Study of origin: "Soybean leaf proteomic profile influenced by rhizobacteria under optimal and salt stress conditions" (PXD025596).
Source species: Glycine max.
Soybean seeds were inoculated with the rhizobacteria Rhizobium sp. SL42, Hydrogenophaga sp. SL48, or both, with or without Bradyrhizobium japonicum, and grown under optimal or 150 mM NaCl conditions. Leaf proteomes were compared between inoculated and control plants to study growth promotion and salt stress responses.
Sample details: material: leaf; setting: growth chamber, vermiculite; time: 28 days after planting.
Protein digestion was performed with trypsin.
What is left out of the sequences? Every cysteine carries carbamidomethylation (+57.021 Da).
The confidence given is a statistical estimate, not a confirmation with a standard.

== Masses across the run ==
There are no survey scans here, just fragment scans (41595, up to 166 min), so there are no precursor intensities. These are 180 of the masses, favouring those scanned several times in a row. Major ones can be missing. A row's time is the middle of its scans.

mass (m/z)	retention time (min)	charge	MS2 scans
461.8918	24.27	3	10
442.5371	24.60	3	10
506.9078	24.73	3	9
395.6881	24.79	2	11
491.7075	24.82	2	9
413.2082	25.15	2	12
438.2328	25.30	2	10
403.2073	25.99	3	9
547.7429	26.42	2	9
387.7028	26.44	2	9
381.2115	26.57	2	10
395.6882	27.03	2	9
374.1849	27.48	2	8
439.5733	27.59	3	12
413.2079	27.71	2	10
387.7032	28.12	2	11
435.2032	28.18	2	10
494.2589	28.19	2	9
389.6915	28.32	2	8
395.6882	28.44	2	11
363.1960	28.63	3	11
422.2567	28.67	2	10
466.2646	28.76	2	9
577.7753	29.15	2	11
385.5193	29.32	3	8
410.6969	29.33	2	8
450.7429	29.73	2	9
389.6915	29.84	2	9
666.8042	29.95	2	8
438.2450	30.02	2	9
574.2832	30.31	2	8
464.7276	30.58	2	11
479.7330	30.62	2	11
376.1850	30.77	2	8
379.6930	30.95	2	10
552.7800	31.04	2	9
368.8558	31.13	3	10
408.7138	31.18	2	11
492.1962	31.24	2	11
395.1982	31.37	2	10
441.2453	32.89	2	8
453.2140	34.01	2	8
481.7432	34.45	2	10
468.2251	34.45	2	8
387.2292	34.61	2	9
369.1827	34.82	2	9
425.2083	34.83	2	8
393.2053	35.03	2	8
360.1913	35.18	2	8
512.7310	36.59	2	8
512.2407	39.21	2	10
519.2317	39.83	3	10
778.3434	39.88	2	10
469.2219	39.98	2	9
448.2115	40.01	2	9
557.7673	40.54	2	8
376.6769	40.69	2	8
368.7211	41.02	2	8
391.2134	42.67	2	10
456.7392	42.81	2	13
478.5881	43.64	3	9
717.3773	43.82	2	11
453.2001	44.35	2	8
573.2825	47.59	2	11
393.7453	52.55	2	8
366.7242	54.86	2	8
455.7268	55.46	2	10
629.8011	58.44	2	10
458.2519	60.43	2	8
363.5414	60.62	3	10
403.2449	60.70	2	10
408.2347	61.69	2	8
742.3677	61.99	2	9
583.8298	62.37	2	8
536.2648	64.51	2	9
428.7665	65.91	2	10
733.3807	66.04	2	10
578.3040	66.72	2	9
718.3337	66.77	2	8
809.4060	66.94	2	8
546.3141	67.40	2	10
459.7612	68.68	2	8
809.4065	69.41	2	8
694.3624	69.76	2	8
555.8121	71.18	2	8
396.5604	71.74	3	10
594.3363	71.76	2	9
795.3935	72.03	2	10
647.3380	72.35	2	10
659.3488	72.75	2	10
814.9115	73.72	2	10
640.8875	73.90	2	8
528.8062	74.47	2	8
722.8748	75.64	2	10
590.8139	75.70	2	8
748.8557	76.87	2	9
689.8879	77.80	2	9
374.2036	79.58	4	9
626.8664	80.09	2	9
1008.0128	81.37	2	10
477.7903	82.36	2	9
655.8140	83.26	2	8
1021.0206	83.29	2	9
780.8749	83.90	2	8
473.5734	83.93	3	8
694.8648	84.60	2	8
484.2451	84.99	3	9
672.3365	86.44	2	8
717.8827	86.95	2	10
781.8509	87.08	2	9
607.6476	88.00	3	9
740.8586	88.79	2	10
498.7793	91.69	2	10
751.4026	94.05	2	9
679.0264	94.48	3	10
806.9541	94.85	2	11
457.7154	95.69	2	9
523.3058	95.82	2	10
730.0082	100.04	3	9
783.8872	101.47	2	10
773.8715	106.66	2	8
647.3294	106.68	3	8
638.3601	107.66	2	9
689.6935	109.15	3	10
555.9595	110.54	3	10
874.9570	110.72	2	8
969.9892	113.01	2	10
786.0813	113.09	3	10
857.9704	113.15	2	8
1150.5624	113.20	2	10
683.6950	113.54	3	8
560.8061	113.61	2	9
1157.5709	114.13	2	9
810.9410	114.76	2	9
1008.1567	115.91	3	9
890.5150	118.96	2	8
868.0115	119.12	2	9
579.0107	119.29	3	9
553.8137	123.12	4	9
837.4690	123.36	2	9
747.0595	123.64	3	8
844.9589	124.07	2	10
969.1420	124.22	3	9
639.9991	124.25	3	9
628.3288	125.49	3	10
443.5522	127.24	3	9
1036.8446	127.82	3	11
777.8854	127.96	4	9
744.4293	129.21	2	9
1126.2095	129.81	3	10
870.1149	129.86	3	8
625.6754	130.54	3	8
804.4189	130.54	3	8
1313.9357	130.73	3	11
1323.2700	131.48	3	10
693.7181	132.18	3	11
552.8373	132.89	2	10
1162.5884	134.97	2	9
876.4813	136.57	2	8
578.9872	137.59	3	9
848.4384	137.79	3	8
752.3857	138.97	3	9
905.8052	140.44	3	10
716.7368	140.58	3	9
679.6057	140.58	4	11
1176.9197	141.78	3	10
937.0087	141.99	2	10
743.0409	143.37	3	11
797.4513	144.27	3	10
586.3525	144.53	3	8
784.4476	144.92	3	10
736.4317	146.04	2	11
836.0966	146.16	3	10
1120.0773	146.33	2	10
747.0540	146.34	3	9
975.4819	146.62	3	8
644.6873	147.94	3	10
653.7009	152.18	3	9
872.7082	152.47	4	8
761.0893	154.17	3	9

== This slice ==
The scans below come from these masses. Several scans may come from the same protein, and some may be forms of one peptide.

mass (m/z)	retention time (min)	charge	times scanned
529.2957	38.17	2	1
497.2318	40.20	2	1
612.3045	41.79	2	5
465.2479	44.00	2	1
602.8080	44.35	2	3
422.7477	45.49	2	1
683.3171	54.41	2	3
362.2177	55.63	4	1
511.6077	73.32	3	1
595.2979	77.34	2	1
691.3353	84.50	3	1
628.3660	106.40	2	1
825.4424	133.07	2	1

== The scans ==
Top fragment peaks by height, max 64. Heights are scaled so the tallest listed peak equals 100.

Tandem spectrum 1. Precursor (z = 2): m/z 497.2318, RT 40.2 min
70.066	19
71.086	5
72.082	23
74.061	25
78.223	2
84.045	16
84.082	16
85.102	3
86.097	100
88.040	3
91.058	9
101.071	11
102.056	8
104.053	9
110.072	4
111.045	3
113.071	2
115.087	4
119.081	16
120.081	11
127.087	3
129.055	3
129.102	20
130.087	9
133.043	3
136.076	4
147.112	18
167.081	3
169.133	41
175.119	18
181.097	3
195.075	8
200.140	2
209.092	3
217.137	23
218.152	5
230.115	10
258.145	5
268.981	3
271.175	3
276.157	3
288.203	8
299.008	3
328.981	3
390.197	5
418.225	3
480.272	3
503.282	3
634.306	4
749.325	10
Likeliest peptide: LMDDTAEAK
Certainty: near certain
Source protein: Uncharacterized protein (LOC100775459, I1JXZ5)
Fragment annotation: imm(T) at 74.061; imm(E-18) at 84.045; imm(K-17) at 84.082; imm(L/I) at 86.097; imm(D) at 88.040; imm(E) at 102.056; imm(M) at 104.053; y1-18 at 129.102; y1-17 at 130.087; y1 at 147.112; y2-18 at 200.140; a2 at 217.137; y2 at 218.152; y4 at 418.225; y6 at 634.306; y7 at 749.325

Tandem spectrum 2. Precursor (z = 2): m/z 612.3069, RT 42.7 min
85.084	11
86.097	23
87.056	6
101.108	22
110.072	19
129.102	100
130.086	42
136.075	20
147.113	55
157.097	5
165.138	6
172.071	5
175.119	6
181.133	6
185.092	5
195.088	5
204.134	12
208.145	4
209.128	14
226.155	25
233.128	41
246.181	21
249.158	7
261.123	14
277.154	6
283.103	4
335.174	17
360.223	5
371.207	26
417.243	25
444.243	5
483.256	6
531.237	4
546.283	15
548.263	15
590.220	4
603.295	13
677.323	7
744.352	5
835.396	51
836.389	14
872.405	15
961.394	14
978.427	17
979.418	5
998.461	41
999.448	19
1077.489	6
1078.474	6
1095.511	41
Likeliest peptide: KPYGTMEGNVK
Certainty: near certain
Source protein: PPIase cyclophilin-type domain-containing protein (CYP48, I1KE04)
Fragment annotation: imm(N) at 87.056; a1 at 101.108; y1-18 at 129.102; y1-17 at 130.086; imm(Y) at 136.075; y1 at 147.113; int. GN at 172.071; b2-18 at 208.145; b2-17 at 209.128; b2 at 226.155; int. PY-28 at 233.128; y2 at 246.181; int. PY at 261.123; y3 at 360.223; b3-18 at 371.207; y4 at 417.243; y5 at 546.283; y10^2 at 548.263; p-18^2 at 603.295; y6 at 677.323; y8 at 835.396; b9-17 at 961.394; b9 at 978.427; y9 at 998.461; b10 at 1077.489; y10-17 at 1078.474; y10 at 1095.511

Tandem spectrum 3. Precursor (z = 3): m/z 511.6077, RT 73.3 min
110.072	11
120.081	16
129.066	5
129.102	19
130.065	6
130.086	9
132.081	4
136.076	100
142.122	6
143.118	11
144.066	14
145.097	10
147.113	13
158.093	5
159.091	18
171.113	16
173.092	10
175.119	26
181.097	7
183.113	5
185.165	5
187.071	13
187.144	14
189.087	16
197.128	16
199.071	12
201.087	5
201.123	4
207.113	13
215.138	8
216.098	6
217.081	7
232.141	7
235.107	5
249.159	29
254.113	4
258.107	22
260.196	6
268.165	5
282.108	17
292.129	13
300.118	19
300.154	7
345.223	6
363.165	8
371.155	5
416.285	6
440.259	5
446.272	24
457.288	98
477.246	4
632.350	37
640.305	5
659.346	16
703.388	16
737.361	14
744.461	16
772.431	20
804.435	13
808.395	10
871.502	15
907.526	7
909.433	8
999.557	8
Likeliest peptide: LGEAYQVLSDPGKR
Certainty: near certain
Source protein: J domain-containing protein (LOC100778323, I1LVB6)
Fragment annotation: imm(Y) at 136.076; a2 at 143.118; y1-17 at 158.093; b2 at 171.113; y1 at 175.119; int. GEA at 258.107; int. SDP-18 at 282.108; int. SDP at 300.118; b3 at 300.154; int. AYQ at 363.165; y4-17 at 440.259; y4 at 457.288; y6 at 659.346; y7 at 772.431; y8 at 871.502; y9 at 999.557

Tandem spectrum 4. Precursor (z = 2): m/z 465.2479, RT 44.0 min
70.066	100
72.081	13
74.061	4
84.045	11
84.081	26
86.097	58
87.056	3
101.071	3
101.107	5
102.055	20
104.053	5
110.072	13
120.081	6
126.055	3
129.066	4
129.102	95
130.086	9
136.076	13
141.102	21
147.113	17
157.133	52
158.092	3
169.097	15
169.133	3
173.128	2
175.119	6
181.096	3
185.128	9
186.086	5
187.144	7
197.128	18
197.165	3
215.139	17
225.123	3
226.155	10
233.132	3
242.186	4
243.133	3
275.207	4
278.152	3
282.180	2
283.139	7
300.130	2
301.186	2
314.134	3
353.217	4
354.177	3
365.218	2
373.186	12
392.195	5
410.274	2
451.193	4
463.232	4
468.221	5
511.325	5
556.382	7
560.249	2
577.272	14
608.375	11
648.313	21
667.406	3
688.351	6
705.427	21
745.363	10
Likeliest peptide: AIPANANMK
Certainty: near certain
Source protein: PPIase cyclophilin-type domain-containing protein (CYP48, I1KE04)
Fragment annotation: imm(P) at 70.066; imm(K-17) at 84.081; imm(L/I) at 86.097; imm(N) at 87.056; imm(K) at 101.107; imm(M) at 104.053; y1-18 at 129.102; y1-17 at 130.086; int. PA-28 at 141.102; y1 at 147.113; a2 at 157.133; int. AN-28 at 158.092; int. PA at 169.097; b2 at 185.128; int. AN at 186.086; y2 at 278.152; b3 at 282.180; int. PAN at 283.139; int. NAN at 300.130; b4 at 353.217; int. PANA at 354.177; y7^2 at 373.186; y3 at 392.195; y4 at 463.232; int. PANAN at 468.221; y5-17 at 560.249; y5 at 577.272; y6 at 648.313; y7 at 745.363

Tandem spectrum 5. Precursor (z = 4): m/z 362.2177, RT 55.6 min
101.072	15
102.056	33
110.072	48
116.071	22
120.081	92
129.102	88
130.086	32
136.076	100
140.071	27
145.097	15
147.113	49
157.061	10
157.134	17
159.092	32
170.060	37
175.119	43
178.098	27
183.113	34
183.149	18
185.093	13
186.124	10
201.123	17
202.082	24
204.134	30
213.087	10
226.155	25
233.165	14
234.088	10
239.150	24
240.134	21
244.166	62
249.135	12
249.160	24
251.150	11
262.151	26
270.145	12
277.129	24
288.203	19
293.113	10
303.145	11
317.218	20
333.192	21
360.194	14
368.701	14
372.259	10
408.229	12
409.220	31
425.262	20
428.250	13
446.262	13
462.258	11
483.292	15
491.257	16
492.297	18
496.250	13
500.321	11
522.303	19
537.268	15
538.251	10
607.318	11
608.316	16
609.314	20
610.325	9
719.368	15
Likeliest peptide: KLHEIDPLQKPK
Certainty: very likely
Source protein: Phenylalanine ammonia-lyase 1 (PAL1, P27991)
Fragment annotation: imm(Q) at 101.072; imm(E) at 102.056; imm(H) at 110.072; y1-18 at 129.102; y1-17 at 130.086; y1 at 147.113; y2-18 at 226.155; y2 at 244.166; b6-17^2 at 360.194; b6^2 at 368.701; y3 at 372.259; b7-18^2 at 408.229; y4-17 at 483.292; b4-17 at 491.257; y4 at 500.321; b6-17 at 719.368

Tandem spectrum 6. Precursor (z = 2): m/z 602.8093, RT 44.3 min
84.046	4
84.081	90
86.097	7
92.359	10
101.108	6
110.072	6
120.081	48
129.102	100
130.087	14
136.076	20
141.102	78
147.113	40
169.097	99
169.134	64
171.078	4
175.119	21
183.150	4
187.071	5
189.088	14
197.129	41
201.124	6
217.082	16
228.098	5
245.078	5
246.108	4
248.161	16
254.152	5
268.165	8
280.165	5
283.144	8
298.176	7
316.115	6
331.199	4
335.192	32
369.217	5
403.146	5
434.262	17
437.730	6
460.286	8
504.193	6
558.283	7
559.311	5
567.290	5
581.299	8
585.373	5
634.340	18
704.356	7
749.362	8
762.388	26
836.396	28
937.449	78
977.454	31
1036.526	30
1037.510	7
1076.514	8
Likeliest peptide: APVTSDAEVSTK
Certainty: near certain
Source protein: Uncharacterized protein (LOC100775459, I1JXZ5)
Fragment annotation: imm(E-18) at 84.046; imm(K-17) at 84.081; imm(K) at 101.108; y1-18 at 129.102; y1-17 at 130.087; a2 at 141.102; y1 at 147.113; b2 at 169.097; int. PV-28 at 169.134; int. TS-18 at 171.078; int. DA at 187.071; int. TS at 189.088; int. PV at 197.129; int. VT at 201.124; y2 at 248.161; b3 at 268.165; int. PVT-18 at 280.165; int. PVT at 298.176; int. DAE at 316.115; y3 at 335.192; b4 at 369.217; int. SDAE at 403.146; y4 at 434.262; y11-18^2 at 558.283; y11^2 at 567.290; y6 at 634.340; y7 at 749.362; y8 at 836.396; y9 at 937.449; y10 at 1036.526

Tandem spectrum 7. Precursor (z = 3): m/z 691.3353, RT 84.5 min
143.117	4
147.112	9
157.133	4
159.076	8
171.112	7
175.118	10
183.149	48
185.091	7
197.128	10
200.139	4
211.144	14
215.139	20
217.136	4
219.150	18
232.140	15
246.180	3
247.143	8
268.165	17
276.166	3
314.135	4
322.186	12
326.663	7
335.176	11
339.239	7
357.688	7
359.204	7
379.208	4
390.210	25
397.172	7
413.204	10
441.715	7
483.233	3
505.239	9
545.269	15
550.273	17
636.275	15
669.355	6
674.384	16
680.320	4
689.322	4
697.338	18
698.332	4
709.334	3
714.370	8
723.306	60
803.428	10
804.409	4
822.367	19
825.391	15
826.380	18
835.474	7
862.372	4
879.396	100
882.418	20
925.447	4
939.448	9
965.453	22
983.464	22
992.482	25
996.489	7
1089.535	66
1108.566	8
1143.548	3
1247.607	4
Likeliest peptide: ALHGGNFQGTPIGVSMDNTR
Certainty: near certain
Source protein: Phenylalanine ammonia-lyase 1 (PAL1, P27991)
Fragment annotation: int. IG-28 at 143.117; a2 at 157.133; int. GT at 159.076; int. IG at 171.112; y1 at 175.118; int. PI-28 at 183.149; int. PI at 211.144; int. PIG at 268.165; y2 at 276.166; b3 at 322.186; b4 at 379.208; y3 at 390.210; b8^2 at 413.204; b9^2 at 441.715; b10-18^2 at 483.233; y4 at 505.239; y10^2 at 545.269; b6 at 550.273; y5 at 636.275; b7-17 at 680.320; b7 at 697.338; y6 at 723.306; y7 at 822.367; b8 at 825.391; y8-17 at 862.372; y8 at 879.396; b9 at 882.418; b10-18 at 965.453; b10 at 983.464; y9 at 992.482; y10 at 1089.535; y12 at 1247.607

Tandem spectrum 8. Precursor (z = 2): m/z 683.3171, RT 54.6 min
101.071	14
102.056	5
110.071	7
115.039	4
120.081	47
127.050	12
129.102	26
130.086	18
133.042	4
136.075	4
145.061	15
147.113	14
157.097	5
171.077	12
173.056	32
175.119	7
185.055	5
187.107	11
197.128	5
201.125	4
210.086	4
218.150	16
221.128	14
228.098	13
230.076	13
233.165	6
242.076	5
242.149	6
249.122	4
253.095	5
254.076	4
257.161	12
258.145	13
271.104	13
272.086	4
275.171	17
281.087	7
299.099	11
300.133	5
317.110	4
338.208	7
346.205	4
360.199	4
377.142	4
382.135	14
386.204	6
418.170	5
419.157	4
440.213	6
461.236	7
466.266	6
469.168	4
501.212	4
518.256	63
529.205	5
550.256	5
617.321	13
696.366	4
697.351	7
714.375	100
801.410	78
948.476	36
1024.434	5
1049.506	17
Likeliest peptide: GDGSTFSPVGGEQK
Certainty: near certain
Source protein: PPIase cyclophilin-type domain-containing protein (CYP48, I1KE04)
Fragment annotation: imm(Q) at 101.071; imm(E) at 102.056; imm(F) at 120.081; y1-18 at 129.102; y1-17 at 130.086; a2 at 145.061; y1 at 147.113; int. VG at 157.097; b2 at 173.056; int. PV at 197.128; int. TF-28 at 221.128; b3 at 230.076; int. TF at 249.122; y2-18 at 257.161; y2-17 at 258.145; y2 at 275.171; b4-18 at 299.099; b4 at 317.110; y3-18 at 386.204; int. PVGGE at 440.213; y4 at 461.236; y5 at 518.256; y6 at 617.321; y7-18 at 696.366; y7-17 at 697.351; y7 at 714.375; y8 at 801.410; y9 at 948.476

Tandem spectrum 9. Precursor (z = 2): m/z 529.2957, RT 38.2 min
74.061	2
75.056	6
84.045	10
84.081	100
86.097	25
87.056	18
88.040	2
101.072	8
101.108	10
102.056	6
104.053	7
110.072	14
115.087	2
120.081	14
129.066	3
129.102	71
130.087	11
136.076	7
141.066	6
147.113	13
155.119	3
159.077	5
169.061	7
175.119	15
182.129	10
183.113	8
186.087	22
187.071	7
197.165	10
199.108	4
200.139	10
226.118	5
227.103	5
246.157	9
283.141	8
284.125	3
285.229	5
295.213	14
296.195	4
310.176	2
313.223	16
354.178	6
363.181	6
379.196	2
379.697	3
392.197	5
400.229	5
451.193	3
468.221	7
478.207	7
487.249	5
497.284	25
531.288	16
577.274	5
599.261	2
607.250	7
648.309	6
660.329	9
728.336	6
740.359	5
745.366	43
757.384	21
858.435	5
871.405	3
Against scan 4, the neutral mass is about 128.10 Da heavier. Shared peaks include that scan's y1, y3, y5, y6 and y7. Shifted by that mass: scan 4's b2 to 313.223 (b3 here).
Likeliest peptide: KAIPANANMK
Certainty: near certain
Source protein: PPIase cyclophilin-type domain-containing protein (CYP48, I1KE04)
Fragment annotation: imm(K-17) at 84.081; imm(L/I) at 86.097; imm(N) at 87.056; a1 at 101.108; imm(M) at 104.053; y1-18 at 129.102; y1-17 at 130.087; y1 at 147.113; b2-18 at 182.129; b2-17 at 183.113; b2 at 200.139; int. PAN at 283.141; a3 at 285.229; b3-18 at 295.213; b3-17 at 296.195; b3 at 313.223; int. PANA at 354.178; y3 at 392.197; int. PANAN at 468.221; y5 at 577.274; int. PANANM at 599.261; y6 at 648.309; y7-17 at 728.336; y7 at 745.366

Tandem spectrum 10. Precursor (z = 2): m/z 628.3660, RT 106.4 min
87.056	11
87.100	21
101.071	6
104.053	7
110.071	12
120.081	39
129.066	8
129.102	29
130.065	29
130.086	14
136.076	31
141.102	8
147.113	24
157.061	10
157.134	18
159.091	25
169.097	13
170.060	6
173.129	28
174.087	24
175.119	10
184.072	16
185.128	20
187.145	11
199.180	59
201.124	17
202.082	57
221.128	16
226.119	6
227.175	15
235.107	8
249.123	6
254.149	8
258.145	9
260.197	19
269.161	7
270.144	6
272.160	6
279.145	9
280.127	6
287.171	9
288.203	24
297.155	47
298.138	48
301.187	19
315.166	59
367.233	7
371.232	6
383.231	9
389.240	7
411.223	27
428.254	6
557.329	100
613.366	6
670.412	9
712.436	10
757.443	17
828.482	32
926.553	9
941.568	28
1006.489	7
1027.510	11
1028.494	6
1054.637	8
Likeliest peptide: NSILASIPAELK
Certainty: near certain
Source protein: PPIase cyclophilin-type domain-containing protein (CYP48, I1KE04)
Fragment annotation: a1 at 87.056; y1-18 at 129.102; y1-17 at 130.086; int. PA-28 at 141.102; y1 at 147.113; int. LA-28 at 157.134; int. PA at 169.097; int. SI-28 at 173.129; a2 at 174.087; b2-18 at 184.072; int. LA at 185.128; int. IL-28 at 199.180; int. SI at 201.124; b2 at 202.082; int. IL at 227.175; int. LAS-18 at 254.149; y2 at 260.197; int. LAS at 272.160; a3 at 287.171; b3-18 at 297.155; b3-17 at 298.138; b3 at 315.166; y3-18 at 371.232; y3 at 389.240; b4-17 at 411.223; b4 at 428.254; y5 at 557.329; y6 at 670.412; y7 at 757.443; y8 at 828.482; y9 at 941.568

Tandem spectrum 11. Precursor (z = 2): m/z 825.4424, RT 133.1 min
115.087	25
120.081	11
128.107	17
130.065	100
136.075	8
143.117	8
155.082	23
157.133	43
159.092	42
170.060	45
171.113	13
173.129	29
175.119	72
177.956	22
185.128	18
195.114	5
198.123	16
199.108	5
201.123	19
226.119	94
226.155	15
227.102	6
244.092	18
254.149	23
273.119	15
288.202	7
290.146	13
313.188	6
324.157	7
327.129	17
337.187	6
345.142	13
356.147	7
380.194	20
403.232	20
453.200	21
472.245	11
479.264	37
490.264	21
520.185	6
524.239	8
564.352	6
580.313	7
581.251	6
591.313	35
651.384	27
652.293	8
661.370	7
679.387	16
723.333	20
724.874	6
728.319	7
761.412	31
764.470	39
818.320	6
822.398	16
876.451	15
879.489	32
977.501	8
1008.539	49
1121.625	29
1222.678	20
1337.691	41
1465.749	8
Likeliest peptide: AIQDTLEDISYLLR
Certainty: near certain
Source protein: PPIase cyclophilin-type domain-containing protein (CYP48, I1KE04)
Fragment annotation: imm(Y) at 136.075; a2 at 157.133; y1 at 175.119; b2 at 185.128; y2 at 288.202; b3 at 313.188; int. QDT-18 at 327.129; int. QDT at 345.142; y4 at 564.352; y5 at 651.384; y12-17^2 at 724.874; y6 at 764.470; y7 at 879.489; y8 at 1008.539; y9 at 1121.625; y10 at 1222.678; y11 at 1337.691; y12 at 1465.749

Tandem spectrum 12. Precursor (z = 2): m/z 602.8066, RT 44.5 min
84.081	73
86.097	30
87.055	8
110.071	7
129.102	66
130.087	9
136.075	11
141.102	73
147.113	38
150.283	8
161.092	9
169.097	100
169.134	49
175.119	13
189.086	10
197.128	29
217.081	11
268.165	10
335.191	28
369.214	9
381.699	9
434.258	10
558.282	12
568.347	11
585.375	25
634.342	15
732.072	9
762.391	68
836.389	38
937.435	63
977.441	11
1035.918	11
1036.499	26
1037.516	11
The same precursor as scan 6 and at about the same time. Recurring here: scan 6's b3, b4, y1, y3, y4, y6, y8 and y9.
Likeliest peptide: APVTSDAEVSTK
Certainty: near certain
Source protein: Uncharacterized protein (LOC100775459, I1JXZ5)
Fragment annotation: imm(K-17) at 84.081; y1-18 at 129.102; y1-17 at 130.087; a2 at 141.102; y1 at 147.113; int. TS-28 at 161.092; b2 at 169.097; int. PV-28 at 169.134; int. TS at 189.086; int. PV at 197.128; b3 at 268.165; y3 at 335.191; b4 at 369.214; y4 at 434.258; y11-18^2 at 558.282; y6 at 634.342; y8 at 836.389; y9 at 937.435; y10 at 1036.499

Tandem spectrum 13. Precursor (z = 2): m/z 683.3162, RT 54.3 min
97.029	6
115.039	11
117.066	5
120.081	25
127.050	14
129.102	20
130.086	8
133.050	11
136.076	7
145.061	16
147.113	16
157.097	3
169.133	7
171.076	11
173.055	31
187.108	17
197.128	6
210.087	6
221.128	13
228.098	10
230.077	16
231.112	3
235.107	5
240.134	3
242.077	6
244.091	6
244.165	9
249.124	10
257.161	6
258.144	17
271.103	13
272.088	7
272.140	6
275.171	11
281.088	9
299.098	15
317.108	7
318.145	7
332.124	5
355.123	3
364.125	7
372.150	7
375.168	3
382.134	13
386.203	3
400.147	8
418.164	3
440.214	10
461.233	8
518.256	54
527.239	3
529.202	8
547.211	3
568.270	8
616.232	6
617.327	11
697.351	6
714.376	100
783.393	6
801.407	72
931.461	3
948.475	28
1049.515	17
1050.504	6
Same precursor as scan 8 and at about the same time. Recurring here: that scan's y1, y2, y4, y5, y6, y7, y8 and y9.
Likeliest peptide: GDGSTFSPVGGEQK
Certainty: near certain
Source protein: PPIase cyclophilin-type domain-containing protein (CYP48, I1KE04)
Fragment annotation: imm(F) at 120.081; y1-18 at 129.102; y1-17 at 130.086; a2 at 145.061; y1 at 147.113; int. VG at 157.097; int. PV-28 at 169.133; b2 at 173.055; int. PV at 197.128; int. TF-28 at 221.128; b3 at 230.077; int. TF-18 at 231.112; int. FS at 235.107; int. GGE at 244.091; int. TF at 249.124; y2-18 at 257.161; y2-17 at 258.144; y2 at 275.171; b4-18 at 299.098; b4 at 317.108; int. GGEQ at 372.150; y3-18 at 386.203; b5-18 at 400.147; int. PVGGE at 440.214; y4 at 461.233; y5 at 518.256; b6-18 at 547.211; int. PVGGEQ at 568.270; y6 at 617.327; y7-17 at 697.351; y7 at 714.376; y8-18 at 783.393; y8 at 801.407; y9 at 948.475; y10 at 1049.515

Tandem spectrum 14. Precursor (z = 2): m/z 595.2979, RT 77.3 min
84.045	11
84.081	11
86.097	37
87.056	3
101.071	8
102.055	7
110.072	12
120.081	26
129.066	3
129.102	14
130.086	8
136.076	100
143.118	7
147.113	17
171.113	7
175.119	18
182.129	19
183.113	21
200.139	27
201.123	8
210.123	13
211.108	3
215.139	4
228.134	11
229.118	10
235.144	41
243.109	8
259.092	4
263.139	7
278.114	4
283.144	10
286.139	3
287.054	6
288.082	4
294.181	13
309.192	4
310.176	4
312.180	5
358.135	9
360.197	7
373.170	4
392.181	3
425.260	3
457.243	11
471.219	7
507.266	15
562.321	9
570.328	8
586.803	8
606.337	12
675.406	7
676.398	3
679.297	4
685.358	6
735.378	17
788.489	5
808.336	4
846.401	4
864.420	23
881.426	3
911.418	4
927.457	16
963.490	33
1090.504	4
Likeliest peptide: VYNQDLYFK
Certainty: near certain
Source protein: a variant or close relative of Pyruvate kinase (LOC100781158, A0A0R0EXX1)
Fragment annotation: imm(Q-17) at 84.045; imm(K-17) at 84.081; imm(L/I) at 86.097; imm(N) at 87.056; imm(Q) at 101.071; imm(F) at 120.081; y1-18 at 129.102; y1-17 at 130.086; imm(Y) at 136.076; y1 at 147.113; a2 at 235.144; b2 at 263.139; y2 at 294.181; int. NQD at 358.135; int. DLY at 392.181; y3 at 457.243; int. NQDL at 471.219; y4 at 570.328; y5 at 685.358; y7 at 927.457
Another precursor seems to contribute: QVVEEVFANR (2+), giving y1 at 175.119; b2 at 228.134; y3 at 360.197; y4 at 507.266; y5 at 606.337; y6 at 735.378; y7 at 864.420; y8 at 963.490

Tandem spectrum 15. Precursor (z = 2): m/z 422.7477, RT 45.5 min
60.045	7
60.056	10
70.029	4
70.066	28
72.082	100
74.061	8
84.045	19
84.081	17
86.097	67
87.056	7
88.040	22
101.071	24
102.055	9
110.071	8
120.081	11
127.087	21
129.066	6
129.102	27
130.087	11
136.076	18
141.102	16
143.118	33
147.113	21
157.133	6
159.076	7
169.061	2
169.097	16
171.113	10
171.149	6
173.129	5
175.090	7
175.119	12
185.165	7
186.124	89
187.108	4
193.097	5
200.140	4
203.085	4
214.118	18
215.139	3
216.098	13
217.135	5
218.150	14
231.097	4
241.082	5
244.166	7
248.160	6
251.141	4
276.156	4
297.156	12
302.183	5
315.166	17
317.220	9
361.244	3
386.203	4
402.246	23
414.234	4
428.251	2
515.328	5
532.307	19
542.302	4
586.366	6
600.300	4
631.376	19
Likeliest peptide: NVVSQVAK
Certainty: near certain
Source protein: a variant or close relative of Phenylalanine ammonia-lyase 1 (PAL1, P27991)
Fragment annotation: imm(S) at 60.045; imm(V) at 72.082; imm(Q-17) at 84.045; imm(K-17) at 84.081; a1 at 87.056; imm(Q) at 101.071; y1-18 at 129.102; y1-17 at 130.087; y1 at 147.113; a2 at 186.124; y2-18 at 200.140; b2 at 214.118; y2 at 218.150; int. VSQ-18 at 297.156; int. VSQ at 315.166; y3 at 317.220; int. SQVA at 386.203; p-17^2 at 414.234; y4-17 at 428.251; y5 at 532.307; y6 at 631.376

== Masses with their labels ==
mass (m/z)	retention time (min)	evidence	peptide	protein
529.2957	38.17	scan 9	KAIPANANMK	CYP48
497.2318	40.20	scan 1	LMDDTAEAK	Uncharacterized protein (I1JXZ5)
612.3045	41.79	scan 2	KPYGTMEGNVK	CYP48
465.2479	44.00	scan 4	AIPANANMK	CYP48
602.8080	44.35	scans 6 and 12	APVTSDAEVSTK	Uncharacterized protein (I1JXZ5)
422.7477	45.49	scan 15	NVVSQVAK	a variant or close relative of PAL1
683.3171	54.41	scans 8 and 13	GDGSTFSPVGGEQK	CYP48
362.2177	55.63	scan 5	KLHEIDPLQKPK	PAL1
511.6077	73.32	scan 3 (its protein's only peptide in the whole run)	LGEAYQVLSDPGKR	J domain-containing protein (I1LVB6) (rests on one peptide)
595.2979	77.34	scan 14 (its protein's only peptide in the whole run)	VYNQDLYFK	a variant or close relative of Pyruvate kinase (A0A0R0EXX1) (rests on one peptide)
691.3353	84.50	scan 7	ALHGGNFQGTPIGVSMDNTR	PAL1
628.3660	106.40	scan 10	NSILASIPAELK	CYP48
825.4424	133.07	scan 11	AIQDTLEDISYLLR	CYP48

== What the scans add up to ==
- Scans 1, 6 and 12: 2 peptides of Uncharacterized protein (LOC100775459, I1JXZ5). These scans cover residues 124-132 and 194-205 of its 215 residues.
- Scans 2, 4, 8, 9, 10, 11 and 13: 6 peptides of PPIase cyclophilin-type domain-containing protein (CYP48, I1KE04). These scans cover residues 113-136, 141-151, 162-173 and 255-268 of its 439 residues.
- Scans 5, 7 and 15: 3 peptides of Phenylalanine ammonia-lyase 1 (PAL1, P27991) or of its close relatives.